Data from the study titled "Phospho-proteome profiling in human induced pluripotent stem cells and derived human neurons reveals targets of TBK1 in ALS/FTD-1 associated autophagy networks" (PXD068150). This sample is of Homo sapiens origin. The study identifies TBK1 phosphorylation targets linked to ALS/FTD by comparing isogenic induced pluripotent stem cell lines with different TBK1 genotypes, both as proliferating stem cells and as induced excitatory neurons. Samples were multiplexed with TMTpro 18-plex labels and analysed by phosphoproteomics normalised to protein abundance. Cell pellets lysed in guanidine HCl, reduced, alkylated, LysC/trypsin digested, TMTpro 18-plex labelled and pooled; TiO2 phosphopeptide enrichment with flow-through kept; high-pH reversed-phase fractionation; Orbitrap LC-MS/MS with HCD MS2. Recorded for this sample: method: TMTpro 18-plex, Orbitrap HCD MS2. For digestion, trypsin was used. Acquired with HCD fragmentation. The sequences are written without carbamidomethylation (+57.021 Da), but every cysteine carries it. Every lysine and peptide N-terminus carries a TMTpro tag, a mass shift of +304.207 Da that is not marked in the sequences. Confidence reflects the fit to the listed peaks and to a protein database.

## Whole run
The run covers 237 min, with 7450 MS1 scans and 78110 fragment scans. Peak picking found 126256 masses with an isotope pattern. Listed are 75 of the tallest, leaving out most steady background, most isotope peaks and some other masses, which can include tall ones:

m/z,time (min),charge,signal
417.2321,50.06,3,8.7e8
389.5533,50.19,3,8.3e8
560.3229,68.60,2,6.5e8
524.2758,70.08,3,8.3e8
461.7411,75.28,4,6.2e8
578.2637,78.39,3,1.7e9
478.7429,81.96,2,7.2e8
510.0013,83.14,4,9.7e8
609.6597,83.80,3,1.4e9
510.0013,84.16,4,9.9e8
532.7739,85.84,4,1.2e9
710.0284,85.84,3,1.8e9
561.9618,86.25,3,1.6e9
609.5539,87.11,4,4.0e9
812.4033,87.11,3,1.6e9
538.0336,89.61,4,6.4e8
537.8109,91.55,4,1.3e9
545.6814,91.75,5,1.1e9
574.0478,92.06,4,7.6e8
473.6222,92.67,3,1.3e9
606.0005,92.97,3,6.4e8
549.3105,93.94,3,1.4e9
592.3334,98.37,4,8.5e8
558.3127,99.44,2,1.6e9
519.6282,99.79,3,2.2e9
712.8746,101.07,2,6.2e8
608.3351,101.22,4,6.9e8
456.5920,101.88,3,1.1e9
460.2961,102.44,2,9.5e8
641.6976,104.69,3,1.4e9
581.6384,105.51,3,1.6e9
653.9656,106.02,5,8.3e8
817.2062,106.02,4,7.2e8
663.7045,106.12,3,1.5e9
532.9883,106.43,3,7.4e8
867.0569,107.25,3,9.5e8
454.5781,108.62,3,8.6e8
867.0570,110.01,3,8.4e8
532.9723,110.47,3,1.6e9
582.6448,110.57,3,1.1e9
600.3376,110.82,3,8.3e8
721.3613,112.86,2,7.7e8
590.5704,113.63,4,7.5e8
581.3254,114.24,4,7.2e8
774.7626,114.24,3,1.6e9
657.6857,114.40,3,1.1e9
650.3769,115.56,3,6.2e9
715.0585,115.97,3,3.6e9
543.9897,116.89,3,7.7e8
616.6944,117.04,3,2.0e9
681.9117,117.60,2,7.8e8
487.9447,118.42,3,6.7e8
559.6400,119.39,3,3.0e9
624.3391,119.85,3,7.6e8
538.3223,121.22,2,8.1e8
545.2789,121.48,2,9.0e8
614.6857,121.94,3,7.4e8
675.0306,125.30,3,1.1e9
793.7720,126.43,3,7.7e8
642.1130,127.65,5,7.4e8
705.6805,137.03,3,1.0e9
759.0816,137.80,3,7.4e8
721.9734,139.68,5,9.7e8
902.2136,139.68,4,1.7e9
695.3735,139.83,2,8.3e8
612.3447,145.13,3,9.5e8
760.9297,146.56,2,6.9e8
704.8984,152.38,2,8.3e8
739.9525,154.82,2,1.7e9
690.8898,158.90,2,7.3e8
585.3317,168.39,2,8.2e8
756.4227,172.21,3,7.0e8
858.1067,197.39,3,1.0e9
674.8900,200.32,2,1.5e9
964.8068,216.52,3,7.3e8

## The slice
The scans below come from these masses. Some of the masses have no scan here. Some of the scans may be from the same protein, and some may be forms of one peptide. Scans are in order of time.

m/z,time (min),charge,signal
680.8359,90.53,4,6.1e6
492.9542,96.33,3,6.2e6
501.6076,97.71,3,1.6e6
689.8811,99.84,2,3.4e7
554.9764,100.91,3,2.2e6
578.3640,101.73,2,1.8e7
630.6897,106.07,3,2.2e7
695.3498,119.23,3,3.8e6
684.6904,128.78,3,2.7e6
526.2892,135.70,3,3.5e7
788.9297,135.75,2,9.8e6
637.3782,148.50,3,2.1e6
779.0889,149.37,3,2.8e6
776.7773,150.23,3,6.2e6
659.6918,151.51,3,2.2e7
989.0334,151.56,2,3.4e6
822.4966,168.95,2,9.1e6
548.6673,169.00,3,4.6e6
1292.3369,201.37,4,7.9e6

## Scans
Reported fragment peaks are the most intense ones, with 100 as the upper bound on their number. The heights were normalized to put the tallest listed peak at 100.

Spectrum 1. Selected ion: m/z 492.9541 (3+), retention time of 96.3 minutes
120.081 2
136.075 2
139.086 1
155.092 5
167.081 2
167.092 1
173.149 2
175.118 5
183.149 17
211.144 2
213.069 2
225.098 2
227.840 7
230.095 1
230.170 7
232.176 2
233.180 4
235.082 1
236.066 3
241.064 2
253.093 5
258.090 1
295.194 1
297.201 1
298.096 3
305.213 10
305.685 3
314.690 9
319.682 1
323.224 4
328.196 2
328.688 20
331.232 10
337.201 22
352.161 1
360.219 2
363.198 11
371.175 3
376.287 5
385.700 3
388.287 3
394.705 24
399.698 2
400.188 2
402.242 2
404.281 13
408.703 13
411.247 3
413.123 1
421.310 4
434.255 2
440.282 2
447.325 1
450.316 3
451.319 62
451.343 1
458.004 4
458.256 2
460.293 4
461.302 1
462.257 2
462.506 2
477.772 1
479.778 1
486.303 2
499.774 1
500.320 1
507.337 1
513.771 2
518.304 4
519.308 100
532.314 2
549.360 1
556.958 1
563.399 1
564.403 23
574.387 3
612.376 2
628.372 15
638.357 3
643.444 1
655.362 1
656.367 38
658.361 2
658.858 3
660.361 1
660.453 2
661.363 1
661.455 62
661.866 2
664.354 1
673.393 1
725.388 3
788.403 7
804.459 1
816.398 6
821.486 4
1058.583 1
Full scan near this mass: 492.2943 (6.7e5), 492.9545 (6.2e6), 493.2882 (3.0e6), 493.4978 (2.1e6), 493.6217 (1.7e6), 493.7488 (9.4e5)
Candidate sequences:
- VDHCPIK | confident, 99%
Annotation:
183.149 int PI-CO
211.144 int PI
225.098 int DH-CO
230.095 int CP-CO
253.093 int DH
258.090 int CP
298.096 int HC
305.213 cleaved tag
319.682 b3-H2O(2+)
328.688 b3(2+)
331.232 y3(2+)
371.175 int CPI
376.287 a1
399.698 b4-H2O(2+)
404.281 b1
408.703 b4(2+)
411.247 y4(2+)
413.123 int DHC
451.319 y1
479.778 y5(2+)
513.771 b6(2+)
519.308 b2
564.403 y2
628.372 a3
638.357 b3-H2O
643.444 y3-H2O
656.367 b3
661.455 y3
788.403 a4
804.459 y4-NH3
816.398 b4
821.486 y4

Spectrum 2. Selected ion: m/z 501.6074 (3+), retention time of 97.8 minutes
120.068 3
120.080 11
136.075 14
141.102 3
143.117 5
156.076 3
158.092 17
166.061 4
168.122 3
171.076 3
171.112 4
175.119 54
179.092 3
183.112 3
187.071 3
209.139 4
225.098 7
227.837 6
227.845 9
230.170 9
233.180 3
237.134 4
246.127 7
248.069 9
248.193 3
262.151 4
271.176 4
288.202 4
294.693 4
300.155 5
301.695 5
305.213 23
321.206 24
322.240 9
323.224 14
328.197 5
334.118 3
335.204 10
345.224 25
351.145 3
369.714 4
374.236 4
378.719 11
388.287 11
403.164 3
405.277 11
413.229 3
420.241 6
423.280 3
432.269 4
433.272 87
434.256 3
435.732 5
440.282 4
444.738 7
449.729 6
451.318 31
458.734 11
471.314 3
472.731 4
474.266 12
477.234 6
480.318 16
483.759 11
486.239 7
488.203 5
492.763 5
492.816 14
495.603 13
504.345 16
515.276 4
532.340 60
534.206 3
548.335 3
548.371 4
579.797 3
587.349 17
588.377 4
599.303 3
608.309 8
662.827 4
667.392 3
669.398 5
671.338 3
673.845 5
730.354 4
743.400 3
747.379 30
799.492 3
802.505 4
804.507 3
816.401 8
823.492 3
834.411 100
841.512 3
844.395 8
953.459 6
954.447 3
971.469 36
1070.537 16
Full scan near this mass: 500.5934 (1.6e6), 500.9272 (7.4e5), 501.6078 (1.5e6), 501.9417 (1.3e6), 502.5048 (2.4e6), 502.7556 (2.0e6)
Candidate sequences:
- QVHSCLEGLR | confident, 99%
Annotation:
143.117 int GL-CO
158.092 y1-NH3
171.112 int GL
175.119 y1
187.071 int EG
209.139 int VH-CO
225.098 int HS
237.134 int VH
248.069 int SC
271.176 y2-NH3
288.202 y2
300.155 int LEG
305.213 cleaved tag
328.197 y3-NH3
335.204 b3(2+)
345.224 y3
369.714 b4-H2O(2+)
378.719 b4(2+)
403.164 int CLE
405.277 a1
433.272 b1
449.729 b5-H2O(2+)
458.734 b5(2+)
474.266 y4
477.234 y8-H2O(2+)
486.239 y8(2+)
495.603 prec-H2O(3+)
504.345 a2
515.276 b6(2+)
532.340 b2
579.797 b7(2+)
587.349 y5
599.303 b8-H2O(2+)
608.309 b8(2+)
669.398 b3
730.354 y6-NH3
747.379 y6
816.401 y7-H2O
834.411 y7
953.459 y8-H2O
954.447 y8-NH3
971.469 y8
1070.537 y9

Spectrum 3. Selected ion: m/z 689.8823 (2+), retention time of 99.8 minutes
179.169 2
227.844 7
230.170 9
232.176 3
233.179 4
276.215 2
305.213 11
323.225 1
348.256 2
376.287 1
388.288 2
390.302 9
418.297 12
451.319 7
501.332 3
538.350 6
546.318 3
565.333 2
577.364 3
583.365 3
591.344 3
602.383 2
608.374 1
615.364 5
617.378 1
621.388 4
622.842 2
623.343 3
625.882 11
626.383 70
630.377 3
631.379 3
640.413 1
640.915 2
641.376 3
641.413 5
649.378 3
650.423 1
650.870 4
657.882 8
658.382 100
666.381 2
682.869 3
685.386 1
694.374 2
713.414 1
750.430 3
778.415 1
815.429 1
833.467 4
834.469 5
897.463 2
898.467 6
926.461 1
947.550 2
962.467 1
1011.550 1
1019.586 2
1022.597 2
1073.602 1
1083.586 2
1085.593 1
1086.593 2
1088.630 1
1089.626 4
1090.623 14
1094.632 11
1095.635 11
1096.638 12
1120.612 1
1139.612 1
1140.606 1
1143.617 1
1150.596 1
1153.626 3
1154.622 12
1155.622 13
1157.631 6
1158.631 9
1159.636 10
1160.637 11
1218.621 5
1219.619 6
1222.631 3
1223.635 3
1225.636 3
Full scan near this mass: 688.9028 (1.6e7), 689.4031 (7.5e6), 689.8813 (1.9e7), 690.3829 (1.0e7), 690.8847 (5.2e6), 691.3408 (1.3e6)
Candidate sequences: unknown

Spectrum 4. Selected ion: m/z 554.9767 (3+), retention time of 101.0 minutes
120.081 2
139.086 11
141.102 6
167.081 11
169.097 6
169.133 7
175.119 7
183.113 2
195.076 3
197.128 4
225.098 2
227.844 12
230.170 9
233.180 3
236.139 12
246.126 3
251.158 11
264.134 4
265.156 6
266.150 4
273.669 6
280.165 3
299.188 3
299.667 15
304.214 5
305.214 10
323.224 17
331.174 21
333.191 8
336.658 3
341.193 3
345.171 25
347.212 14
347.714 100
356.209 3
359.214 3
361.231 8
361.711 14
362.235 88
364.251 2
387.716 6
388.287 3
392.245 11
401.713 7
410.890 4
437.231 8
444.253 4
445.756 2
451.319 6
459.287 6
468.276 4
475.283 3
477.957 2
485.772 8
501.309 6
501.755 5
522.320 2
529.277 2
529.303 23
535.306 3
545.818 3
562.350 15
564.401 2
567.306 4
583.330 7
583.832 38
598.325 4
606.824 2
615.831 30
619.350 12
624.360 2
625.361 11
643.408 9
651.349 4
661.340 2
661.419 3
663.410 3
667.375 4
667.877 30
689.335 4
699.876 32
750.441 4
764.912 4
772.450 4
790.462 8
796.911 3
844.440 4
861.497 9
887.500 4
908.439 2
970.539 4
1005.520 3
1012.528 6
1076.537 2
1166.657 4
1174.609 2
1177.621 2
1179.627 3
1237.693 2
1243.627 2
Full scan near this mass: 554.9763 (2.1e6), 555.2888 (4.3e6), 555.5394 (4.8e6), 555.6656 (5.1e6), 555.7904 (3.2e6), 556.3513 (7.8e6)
Candidate sequences:
- SHCIAEVE(-h2o)K | probable, 90%
Annotation:
265.156 b2(2+)
305.214 cleaved tag
345.171 b3(2+)
364.251 a1
392.245 b1
401.713 b4(2+)
437.231 b5(2+)
451.319 y1
501.309 a2
501.755 b6(2+)
529.303 b2
562.350 y2
643.408 y3-H2O
661.340 a3
661.419 y3
689.335 b3
772.450 y4-H2O
790.462 y4
861.497 y5

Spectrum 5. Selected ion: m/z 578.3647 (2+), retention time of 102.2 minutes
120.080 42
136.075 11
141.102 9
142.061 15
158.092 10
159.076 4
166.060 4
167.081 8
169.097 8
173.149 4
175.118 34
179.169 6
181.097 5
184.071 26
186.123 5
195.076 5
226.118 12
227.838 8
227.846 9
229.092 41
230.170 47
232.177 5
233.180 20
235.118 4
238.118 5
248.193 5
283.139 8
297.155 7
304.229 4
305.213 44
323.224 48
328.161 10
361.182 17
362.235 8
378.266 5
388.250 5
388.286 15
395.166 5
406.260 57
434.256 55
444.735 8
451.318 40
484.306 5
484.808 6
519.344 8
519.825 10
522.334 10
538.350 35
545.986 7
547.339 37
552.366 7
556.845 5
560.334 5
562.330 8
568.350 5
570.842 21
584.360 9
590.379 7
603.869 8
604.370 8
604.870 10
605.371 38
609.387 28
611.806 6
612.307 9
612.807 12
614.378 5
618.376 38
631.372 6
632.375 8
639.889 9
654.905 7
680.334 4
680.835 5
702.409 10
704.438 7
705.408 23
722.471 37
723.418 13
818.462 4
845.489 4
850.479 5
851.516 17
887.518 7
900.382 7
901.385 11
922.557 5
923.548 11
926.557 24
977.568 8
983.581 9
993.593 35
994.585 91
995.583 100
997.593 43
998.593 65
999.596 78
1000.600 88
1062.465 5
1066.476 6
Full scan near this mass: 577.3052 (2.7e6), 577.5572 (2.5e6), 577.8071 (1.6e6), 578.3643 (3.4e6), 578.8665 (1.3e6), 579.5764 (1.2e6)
Candidate sequences: unassigned

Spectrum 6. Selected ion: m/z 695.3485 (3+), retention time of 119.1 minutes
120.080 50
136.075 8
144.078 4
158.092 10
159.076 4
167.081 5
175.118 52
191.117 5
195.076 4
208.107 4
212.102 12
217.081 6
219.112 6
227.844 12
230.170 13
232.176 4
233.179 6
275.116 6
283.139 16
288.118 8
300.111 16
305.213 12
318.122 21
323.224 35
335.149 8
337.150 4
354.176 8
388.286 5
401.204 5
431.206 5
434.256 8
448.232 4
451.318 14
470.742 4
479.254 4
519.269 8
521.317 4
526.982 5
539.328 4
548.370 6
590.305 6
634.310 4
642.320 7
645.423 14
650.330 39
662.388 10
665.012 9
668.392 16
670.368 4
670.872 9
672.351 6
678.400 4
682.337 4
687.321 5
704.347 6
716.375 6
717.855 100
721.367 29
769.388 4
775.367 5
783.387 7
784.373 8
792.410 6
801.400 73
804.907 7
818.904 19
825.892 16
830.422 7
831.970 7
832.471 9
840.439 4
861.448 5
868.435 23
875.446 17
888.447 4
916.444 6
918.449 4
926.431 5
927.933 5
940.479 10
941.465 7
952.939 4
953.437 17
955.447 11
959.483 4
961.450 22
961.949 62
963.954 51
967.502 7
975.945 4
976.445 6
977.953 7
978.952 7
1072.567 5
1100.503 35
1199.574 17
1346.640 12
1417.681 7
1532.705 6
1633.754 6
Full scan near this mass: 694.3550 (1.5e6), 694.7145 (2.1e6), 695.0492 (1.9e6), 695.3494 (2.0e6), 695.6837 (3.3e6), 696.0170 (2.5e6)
Candidate sequences:
- ETDAFVCRPNAALCR | confident, 99%
Annotation:
120.080 Imm-F
158.092 y1-NH3
175.118 y1
191.117 int AF-CO
212.102 int PN
217.081 int TD
219.112 int AF
283.139 int PNA
288.118 int TDA
305.213 cleaved tag
318.122 y2-NH3
335.149 y2
354.176 int PNAA
401.204 y7(2+)
431.206 y3-NH3
434.256 b1
448.232 y3
470.742 y8-NH3(2+)
479.254 y8(2+)
519.269 y4
590.305 y5
642.320 b8(2+)
650.330 b3
682.337 y11(2+)
687.321 y6-NH3
704.347 y6
717.855 y12(2+)
721.367 b4
775.367 y13(2+)
783.387 b11(2+)
784.373 y7-NH3
801.400 y7
818.904 b12(2+)
825.892 y14(2+)
840.439 a5
868.435 b5
875.446 b13(2+)
940.479 y8-NH3
967.502 b6
1100.503 y9-NH3
1199.574 y10-NH3
1346.640 y11-NH3
1417.681 y12-NH3
1532.705 y13-NH3
1633.754 y14-NH3

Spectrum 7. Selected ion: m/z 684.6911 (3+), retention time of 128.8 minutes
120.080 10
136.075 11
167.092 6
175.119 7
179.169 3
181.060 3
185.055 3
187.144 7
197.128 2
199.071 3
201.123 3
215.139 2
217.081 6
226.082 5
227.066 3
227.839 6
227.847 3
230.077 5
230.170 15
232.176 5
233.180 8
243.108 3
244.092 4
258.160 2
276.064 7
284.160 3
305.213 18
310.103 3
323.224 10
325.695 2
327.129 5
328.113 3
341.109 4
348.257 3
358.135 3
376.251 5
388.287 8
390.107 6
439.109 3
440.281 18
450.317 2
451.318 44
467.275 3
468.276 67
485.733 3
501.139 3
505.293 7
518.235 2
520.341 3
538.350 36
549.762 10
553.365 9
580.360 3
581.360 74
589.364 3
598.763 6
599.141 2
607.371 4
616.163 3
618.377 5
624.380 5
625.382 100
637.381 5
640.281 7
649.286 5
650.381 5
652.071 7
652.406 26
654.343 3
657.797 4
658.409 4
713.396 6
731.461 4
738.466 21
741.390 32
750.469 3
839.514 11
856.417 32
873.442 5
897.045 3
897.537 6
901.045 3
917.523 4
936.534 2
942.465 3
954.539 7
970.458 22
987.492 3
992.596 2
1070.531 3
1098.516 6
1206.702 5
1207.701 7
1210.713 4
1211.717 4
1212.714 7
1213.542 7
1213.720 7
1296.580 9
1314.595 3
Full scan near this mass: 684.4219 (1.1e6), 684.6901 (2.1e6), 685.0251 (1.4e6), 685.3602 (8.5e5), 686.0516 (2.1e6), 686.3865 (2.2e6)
Candidate sequences:
- YICDNQDTISSK | confident, 99%
Annotation:
136.075 Imm-Y
187.144 int TI-CO
197.128 int TI-H2O
199.071 int DT-H2O
201.123 int IS
215.139 int TI
217.081 int DT
230.077 int DN
243.108 int NQ
244.092 int QD
276.064 int CD
305.213 cleaved tag
358.135 int DNQ
390.107 int CDN
440.281 a1
451.318 y1
468.276 b1
520.341 y2-H2O
538.350 y2
553.365 a2
581.360 b2
607.371 y3-H2O
625.382 y3
713.396 a3
738.466 y4
741.390 b3
839.514 y5
856.417 b4
936.534 y6-H2O
942.465 a5
954.539 y6
970.458 b5
1098.516 b6
1213.542 b7
1296.580 b8-H2O
1314.595 b8

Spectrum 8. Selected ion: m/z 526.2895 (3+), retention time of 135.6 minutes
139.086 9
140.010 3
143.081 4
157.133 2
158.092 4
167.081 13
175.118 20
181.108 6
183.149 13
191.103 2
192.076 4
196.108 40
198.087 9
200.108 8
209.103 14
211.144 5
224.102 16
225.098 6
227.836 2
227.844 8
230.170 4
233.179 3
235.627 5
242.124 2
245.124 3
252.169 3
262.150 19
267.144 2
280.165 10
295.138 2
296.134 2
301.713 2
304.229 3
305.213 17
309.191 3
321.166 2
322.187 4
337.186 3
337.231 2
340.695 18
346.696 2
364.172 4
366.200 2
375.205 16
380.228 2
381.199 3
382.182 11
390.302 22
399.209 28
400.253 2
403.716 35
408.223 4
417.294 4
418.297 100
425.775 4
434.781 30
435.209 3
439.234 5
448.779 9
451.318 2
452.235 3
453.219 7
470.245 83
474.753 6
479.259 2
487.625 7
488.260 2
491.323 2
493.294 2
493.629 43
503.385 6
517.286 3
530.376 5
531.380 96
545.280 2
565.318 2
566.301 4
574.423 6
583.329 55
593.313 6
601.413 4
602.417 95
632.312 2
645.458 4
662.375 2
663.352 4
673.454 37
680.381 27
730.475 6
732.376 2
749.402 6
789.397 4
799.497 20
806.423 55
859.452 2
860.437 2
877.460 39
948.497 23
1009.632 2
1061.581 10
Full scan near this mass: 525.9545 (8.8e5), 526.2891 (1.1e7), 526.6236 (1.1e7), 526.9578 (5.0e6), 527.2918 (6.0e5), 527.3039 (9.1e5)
Candidate sequences:
- LLAAGS(ph)PLAHSR | confident, 99%
Annotation:
143.081 int AA
158.092 y1-NH3
175.118 y1
181.108 int AH-CO
183.149 int PL-CO
191.103 y3-H2O(2+)
200.108 y3(2+)
209.103 int AH
211.144 int PL
225.098 int HS
235.627 y4(2+)
245.124 y2-NH3
262.150 y2
296.134 int AHS
305.213 cleaved tag
322.187 int LAH
340.695 y6(2+)
375.205 y7-H3PO4(2+)
381.199 y3-H2O
382.182 y3-NH3
390.302 a1
399.209 y3
403.716 y8-H3PO4(2+)
418.297 b1
439.234 y9-H3PO4(2+)
452.235 y4-H2O
453.219 y4-NH3
470.245 y4
474.753 y10-H3PO4(2+)
493.629 prec-H3PO4(3+)
503.385 a2
531.380 b2
565.318 y5-H2O
566.301 y5-NH3
574.423 a3
583.329 y5
602.417 b3
645.458 a4
662.375 y6-H2O
663.352 y6-NH3
673.454 b4
680.381 y6
730.475 b5
749.402 y7-H3PO4
799.497 b6-H3PO4
806.423 y8-H3PO4
877.460 y9-H3PO4
948.497 y10-H3PO4
1009.632 b8-H3PO4
1061.581 y11-H3PO4

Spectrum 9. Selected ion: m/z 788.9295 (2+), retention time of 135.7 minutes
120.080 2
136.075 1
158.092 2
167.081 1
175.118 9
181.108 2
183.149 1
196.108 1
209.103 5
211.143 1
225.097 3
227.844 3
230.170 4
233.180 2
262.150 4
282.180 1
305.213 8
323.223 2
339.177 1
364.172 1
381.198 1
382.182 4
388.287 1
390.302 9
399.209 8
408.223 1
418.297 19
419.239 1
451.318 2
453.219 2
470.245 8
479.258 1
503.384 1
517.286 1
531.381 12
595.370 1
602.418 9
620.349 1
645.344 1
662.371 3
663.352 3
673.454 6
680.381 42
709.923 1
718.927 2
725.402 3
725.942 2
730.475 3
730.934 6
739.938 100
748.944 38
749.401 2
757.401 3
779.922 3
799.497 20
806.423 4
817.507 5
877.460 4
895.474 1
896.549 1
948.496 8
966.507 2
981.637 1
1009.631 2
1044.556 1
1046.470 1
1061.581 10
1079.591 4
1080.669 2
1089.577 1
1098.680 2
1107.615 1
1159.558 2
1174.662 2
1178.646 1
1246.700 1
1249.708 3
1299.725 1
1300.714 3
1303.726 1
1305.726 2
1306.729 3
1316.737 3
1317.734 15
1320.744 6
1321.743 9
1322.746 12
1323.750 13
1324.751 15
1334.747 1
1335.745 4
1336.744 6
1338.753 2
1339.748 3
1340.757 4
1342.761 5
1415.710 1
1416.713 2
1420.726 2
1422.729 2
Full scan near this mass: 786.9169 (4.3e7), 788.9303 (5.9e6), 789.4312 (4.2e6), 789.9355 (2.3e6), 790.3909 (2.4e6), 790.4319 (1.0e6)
The same neutral mass as scan 8, at another charge and at about the same time. Shared peaks include that scan's b3, b4, b5, y1, y2, y3, y4 and y6.
Candidate sequences:
- LLAAGS(ph)PLAHSR | confident, 99%
Annotation:
158.092 y1-NH3
175.118 y1
181.108 int AH-CO
183.149 int PL-CO
209.103 int AH
211.143 int PL
225.097 int HS
262.150 y2
282.180 int PLA
305.213 cleaved tag
381.198 y3-H2O
382.182 y3-NH3
390.302 a1
399.209 y3
418.297 b1
419.239 int PLAH
453.219 y4-NH3
470.245 y4
503.384 a2
531.381 b2
602.418 b3
662.371 y6-H2O
663.352 y6-NH3
673.454 b4
680.381 y6
730.475 b5
739.938 prec-H3PO4(2+)
749.401 y7-H3PO4
779.922 prec-H2O(2+)
799.497 b6-H3PO4
806.423 y8-H3PO4
877.460 y9-H3PO4
896.549 b7-H3PO4
948.496 y10-H3PO4
1009.631 b8-H3PO4
1046.470 y10
1061.581 y11-H3PO4
1080.669 b9-H3PO4
1107.615 b8
1159.558 y11
1178.646 b9

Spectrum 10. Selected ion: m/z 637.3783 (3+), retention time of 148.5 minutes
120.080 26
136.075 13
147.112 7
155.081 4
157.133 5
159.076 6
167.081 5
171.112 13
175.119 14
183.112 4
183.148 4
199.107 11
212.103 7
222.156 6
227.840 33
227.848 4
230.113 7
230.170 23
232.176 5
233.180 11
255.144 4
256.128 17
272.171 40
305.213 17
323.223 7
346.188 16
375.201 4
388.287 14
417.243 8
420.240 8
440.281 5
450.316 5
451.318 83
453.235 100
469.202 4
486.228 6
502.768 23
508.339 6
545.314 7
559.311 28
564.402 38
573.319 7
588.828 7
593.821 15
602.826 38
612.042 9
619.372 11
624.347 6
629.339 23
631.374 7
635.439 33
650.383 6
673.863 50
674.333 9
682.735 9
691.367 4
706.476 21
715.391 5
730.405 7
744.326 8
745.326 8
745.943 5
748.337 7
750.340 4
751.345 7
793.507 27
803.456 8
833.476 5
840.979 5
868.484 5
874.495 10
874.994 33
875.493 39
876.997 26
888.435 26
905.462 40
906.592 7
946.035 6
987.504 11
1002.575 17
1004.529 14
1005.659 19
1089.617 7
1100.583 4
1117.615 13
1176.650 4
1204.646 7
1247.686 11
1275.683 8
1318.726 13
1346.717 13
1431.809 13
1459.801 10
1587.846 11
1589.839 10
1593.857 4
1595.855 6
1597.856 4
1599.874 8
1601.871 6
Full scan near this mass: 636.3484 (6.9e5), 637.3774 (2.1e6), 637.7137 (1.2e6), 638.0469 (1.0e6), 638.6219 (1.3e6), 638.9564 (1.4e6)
Candidate sequences:
- DRDVDVLSAALK | confident, 99%
Annotation:
159.076 int SA
212.103 int SAA-H2O
230.113 int SAA
305.213 cleaved tag
346.188 b3(2+)
420.240 b1
451.318 y1
453.235 b5(2+)
486.228 int RDVD
502.768 b6(2+)
559.311 b7(2+)
564.402 y2
593.821 b8-H2O(2+)
602.826 b8(2+)
629.339 b9-H2O(2+)
631.374 prec-H2O(3+)
635.439 y3
673.863 b10(2+)
691.367 b3
706.476 y4
730.405 b11(2+)
745.943 y11(2+)
793.507 y5
888.435 b5-NH3
905.462 b5
906.592 y6
987.504 b6-NH3
1004.529 b6
1005.659 y7
1089.617 a7
1100.583 b7-NH3
1117.615 b7
1176.650 a8
1204.646 b8
1247.686 a9
1275.683 b9
1318.726 a10
1346.717 b10
1431.809 a11
1459.801 b11

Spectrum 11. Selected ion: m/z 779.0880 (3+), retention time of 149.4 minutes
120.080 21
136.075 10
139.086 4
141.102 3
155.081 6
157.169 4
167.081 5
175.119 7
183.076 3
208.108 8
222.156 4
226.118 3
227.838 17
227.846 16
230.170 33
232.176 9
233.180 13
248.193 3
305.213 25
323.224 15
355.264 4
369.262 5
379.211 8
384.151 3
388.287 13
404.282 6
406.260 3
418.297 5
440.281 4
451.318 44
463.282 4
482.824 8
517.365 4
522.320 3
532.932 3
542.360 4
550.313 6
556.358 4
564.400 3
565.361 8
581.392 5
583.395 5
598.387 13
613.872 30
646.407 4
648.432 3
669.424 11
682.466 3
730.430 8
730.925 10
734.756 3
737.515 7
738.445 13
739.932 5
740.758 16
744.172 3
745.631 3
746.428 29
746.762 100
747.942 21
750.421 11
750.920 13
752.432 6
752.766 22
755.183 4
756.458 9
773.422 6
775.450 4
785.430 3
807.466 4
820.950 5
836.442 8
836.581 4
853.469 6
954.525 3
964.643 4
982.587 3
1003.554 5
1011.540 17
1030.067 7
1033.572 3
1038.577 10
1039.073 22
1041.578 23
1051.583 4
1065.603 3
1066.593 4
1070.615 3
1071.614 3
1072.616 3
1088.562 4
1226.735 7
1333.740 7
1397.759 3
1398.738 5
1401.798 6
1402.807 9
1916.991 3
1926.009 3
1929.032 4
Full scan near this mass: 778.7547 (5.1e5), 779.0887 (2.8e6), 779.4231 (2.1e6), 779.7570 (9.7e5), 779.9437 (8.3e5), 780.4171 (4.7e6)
Candidate sequences:
- KVQFDGTN(deam)S(ph)AFK | likely, 80%
Annotation:
120.080 Imm-F
305.213 cleaved tag
369.262 b1(2+)
451.318 y1
482.824 b3(2+)
556.358 b4(2+)
598.387 y2
613.872 b5(2+)
669.424 y3
737.515 b1
738.445 y4-H3PO4
746.428 prec-H3PO4(3+)
750.421 b8(2+)
750.920 b8(2+) 13C
836.581 b2
853.469 y5-H3PO4
954.525 y6-H3PO4
964.643 b3
1011.540 y7-H3PO4
1226.735 b5

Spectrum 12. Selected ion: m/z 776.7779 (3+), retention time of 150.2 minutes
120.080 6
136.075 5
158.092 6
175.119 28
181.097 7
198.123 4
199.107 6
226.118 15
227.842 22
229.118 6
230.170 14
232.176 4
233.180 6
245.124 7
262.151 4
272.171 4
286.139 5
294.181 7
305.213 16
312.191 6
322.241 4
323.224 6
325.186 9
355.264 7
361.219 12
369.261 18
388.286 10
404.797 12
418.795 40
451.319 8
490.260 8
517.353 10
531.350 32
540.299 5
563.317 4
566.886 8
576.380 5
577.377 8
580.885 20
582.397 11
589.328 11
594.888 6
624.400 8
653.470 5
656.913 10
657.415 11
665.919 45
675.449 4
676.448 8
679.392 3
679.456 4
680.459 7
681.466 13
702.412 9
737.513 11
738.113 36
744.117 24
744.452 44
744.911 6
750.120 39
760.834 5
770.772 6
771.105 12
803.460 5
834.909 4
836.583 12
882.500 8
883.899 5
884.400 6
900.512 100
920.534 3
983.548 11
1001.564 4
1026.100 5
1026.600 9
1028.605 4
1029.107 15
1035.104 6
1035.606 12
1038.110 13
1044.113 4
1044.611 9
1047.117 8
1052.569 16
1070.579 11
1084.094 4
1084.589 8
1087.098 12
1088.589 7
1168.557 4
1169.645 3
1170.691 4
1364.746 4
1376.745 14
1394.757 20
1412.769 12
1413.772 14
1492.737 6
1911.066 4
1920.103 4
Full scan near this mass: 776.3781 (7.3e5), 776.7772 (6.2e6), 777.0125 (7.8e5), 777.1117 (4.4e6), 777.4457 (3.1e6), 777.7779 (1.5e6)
Candidate sequences:
- KVPQVST(ph)PTLVEVSR | probable, 95%
- KVPQVS(ph)TPTLVEVSR | unlikely, 5%
Annotation for the first candidate:
158.092 y1-NH3
175.119 y1
181.097 int PT-H2O
198.123 int PQ-CO
199.107 int PT
226.118 int PQ
229.118 int VE
245.124 y2-NH3
262.151 y2
294.181 int PTL-H2O
305.213 cleaved tag
312.191 int PTL
325.186 int VPQ
361.219 y3
369.261 b1(2+)
418.795 b2(2+)
490.260 y4
531.350 b4(2+)
540.299 int PTLVE
580.885 b5(2+)
589.328 y5
624.400 b6(2+)
665.919 b7-H3PO4(2+)
702.412 y6
737.513 b1
744.117 prec-H3PO4(3+)
744.452 prec-H3PO4(3+) 13C
770.772 prec-H2O(3+)
771.105 prec-NH3(3+)
803.460 y7
836.583 b2
882.500 y8-H2O
900.512 y8
983.548 y9-H3PO4
1070.579 y10-H3PO4
1168.557 y10
1169.645 y11-H3PO4
1394.757 y13-H3PO4
1492.737 y13

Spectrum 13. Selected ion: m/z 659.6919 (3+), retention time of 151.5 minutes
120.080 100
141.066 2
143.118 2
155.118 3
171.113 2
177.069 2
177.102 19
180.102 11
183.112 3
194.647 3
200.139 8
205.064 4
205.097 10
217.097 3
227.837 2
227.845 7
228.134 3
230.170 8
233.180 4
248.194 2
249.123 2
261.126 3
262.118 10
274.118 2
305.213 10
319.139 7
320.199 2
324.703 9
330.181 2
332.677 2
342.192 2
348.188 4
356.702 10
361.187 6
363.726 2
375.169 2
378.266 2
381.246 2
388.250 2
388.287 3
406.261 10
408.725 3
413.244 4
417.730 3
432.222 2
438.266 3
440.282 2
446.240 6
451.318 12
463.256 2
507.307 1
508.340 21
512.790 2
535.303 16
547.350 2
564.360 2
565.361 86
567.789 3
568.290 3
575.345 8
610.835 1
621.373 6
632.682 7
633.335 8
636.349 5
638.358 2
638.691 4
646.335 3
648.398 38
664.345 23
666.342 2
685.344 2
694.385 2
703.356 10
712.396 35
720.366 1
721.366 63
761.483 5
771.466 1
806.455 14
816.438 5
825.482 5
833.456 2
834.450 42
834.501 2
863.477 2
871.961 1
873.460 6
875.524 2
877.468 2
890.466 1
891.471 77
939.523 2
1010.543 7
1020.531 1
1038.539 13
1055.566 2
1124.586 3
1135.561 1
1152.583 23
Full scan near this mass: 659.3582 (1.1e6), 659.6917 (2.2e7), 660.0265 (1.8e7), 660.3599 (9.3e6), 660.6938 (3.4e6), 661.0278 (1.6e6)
Candidate sequences:
- TEEGLGFNIM(ox)GGK | confident, 99%
Annotation:
120.080 Imm-F
143.118 int GL-CO
171.113 int GL
177.069 int M(ox)G-CO
177.102 int GF-CO
200.139 int NI-CO
205.064 int M(ox)G
205.097 int GF
228.134 int NI
261.126 int IM(ox)
262.118 int FN
305.213 cleaved tag
319.139 int GFN
324.703 y4-CH4SO(2+)
348.188 y4-NH3(2+)
356.702 y4(2+)
375.169 int NIM(ox)
378.266 a1
381.246 y5-CH4SO(2+)
406.261 b1
413.244 y5(2+)
432.222 int LGFN
451.318 y1
507.307 a2
508.340 y2
535.303 b2
547.350 y3-H2O
565.361 y3
636.349 a3
638.358 prec-CH4SO(3+)
638.691 prec-CH4SO(3+) 13C
646.335 b3-H2O
648.398 y4-CH4SO
664.345 b3
694.385 y4-H2O
703.356 b4-H2O
712.396 y4
721.366 b4
761.483 y5-CH4SO
806.455 a5
816.438 b5-H2O
825.482 y5
834.450 b5
863.477 a6
873.460 b6-H2O
875.524 y6-CH4SO
891.471 b6
939.523 y6
1010.543 a7
1020.531 b7-H2O
1038.539 b7
1124.586 a8
1135.561 b8-NH3
1152.583 b8

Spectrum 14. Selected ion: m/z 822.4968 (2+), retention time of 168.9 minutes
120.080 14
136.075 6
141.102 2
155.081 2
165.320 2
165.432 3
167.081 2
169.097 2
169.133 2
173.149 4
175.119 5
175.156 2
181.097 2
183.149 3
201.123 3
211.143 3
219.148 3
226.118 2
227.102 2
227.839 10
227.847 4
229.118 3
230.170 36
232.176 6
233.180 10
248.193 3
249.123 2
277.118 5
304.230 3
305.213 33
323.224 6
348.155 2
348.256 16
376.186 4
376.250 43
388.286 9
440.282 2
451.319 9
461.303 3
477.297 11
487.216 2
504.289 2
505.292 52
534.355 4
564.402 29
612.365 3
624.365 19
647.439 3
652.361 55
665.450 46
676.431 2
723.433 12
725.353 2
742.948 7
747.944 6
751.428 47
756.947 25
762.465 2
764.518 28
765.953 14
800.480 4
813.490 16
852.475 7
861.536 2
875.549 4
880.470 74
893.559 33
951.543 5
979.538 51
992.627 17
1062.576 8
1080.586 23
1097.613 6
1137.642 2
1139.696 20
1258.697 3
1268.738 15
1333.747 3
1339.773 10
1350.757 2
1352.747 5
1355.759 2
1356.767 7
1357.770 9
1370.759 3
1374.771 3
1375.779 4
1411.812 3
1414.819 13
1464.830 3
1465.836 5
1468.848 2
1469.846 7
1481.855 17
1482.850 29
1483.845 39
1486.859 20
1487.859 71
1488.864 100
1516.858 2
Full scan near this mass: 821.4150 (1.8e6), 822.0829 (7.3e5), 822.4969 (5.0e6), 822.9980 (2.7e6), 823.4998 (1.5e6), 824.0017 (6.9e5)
Candidate sequences:
- AEFVEVTKL | confident, 99%
Annotation:
120.080 Imm-F
201.123 int VT
229.118 int VE
249.123 int EF-CO
277.118 int EF
305.213 cleaved tag
348.256 a1
376.186 int EFV
376.250 b1
477.297 a2
505.292 b2
534.355 int TK
564.402 y2
624.365 a3
647.439 y3-H2O
652.361 b3
665.450 y3
723.433 a4
747.944 b8-H2O(2+)
751.428 b4
756.947 b8(2+)
762.465 int EVTK
764.518 y4
813.490 prec-H2O(2+)
852.475 a5
875.549 y5-H2O
880.470 b5
893.559 y5
951.543 a6
979.538 b6
992.627 y6
1062.576 b7-H2O
1080.586 b7
1139.696 y7
1268.738 y8

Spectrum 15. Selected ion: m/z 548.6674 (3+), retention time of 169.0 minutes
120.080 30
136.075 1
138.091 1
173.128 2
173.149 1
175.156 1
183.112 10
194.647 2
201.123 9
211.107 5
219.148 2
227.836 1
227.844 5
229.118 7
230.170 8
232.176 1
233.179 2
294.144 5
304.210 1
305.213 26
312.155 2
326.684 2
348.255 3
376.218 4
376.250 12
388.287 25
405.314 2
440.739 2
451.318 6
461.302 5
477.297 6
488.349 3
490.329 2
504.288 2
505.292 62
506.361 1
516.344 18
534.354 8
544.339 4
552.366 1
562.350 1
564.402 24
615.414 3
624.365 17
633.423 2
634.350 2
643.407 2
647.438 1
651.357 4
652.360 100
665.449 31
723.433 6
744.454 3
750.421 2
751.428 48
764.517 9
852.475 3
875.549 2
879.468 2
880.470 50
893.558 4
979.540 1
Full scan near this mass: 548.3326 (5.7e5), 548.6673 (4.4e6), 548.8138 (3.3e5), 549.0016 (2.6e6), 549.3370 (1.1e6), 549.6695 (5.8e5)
Same neutral mass as scan 14, at another charge and at about the same time. Shared peaks include that scan's b3, b4, b5, b6, y2, y3, y4 and y5.
Candidate sequences:
- AEFVEVTKL | confident, 99%
Annotation:
120.080 Imm-F
173.128 int VT-CO
183.112 int VT-H2O
201.123 int VT
211.107 int VE-H2O
229.118 int VE
305.213 cleaved tag
348.255 a1
376.250 b1
477.297 a2
505.292 b2
506.361 int TK-CO
516.344 int TK-H2O
534.354 int TK
564.402 y2
615.414 int VTK-H2O
624.365 a3
633.423 int VTK
634.350 b3-H2O
647.438 y3-H2O
652.360 b3
665.449 y3
723.433 a4
751.428 b4
764.517 y4
852.475 a5
875.549 y5-H2O
880.470 b5
893.558 y5
979.540 b6

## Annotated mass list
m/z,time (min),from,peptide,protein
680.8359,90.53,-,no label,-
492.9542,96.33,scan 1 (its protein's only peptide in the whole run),VDHCPIK,FKBP2 (rests on one peptide)
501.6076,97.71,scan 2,QVHSCLEGLR,CCDC51
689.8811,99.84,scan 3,no label,-
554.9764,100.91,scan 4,SHCIAEVE(-h2o)K,"ALB of Bos taurus, a contaminant"
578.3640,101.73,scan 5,no label,-
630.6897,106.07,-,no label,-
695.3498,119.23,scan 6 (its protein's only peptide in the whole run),ETDAFVCRPNAALCR,CKAP2 (rests on one peptide)
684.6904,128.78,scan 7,YICDNQDTISSK,"ALB of Bos taurus, a contaminant"
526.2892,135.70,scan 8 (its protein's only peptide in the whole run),LLAAGS(ph)PLAHSR,ZDHHC14 (rests on one peptide)
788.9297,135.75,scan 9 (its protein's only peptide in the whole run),LLAAGS(ph)PLAHSR,ZDHHC14 (rests on one peptide)
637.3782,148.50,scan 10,DRDVDVLSAALK,CCDC51
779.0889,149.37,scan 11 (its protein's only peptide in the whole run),KVQFDGTN(deam)S(ph)AFK (uncertain),"CKAP2, if the peptide is right (rests on one peptide)"
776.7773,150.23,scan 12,KVPQVST(ph)PTLVEVSR (site uncertain),"ALB of Bos taurus, a contaminant"
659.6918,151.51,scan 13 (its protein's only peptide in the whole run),TEEGLGFNIM(ox)GGK,LIN7C (rests on one peptide)
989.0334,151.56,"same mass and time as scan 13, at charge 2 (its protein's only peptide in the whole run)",TEEGLGFNIM(ox)GGK,LIN7C (rests on one peptide)
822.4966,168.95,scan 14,AEFVEVTKL,"ALB of Bos taurus, a contaminant"
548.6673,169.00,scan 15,AEFVEVTKL,"ALB of Bos taurus, a contaminant"
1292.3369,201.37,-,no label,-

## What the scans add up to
- Scans 2 and 10: 2 peptides of Mitochondrial potassium channel (CCDC51, Q96ER9). These scans cover residues 293-304 and 312-321 of its 411 residues.
- Scans 4, 7, 12, 14 and 15: 4 peptides of Albumin (ALB, P02769, Bos taurus), a common contaminant. These scans cover residues 249-257, 286-297, 310-318 and 437-451 of its 607 residues.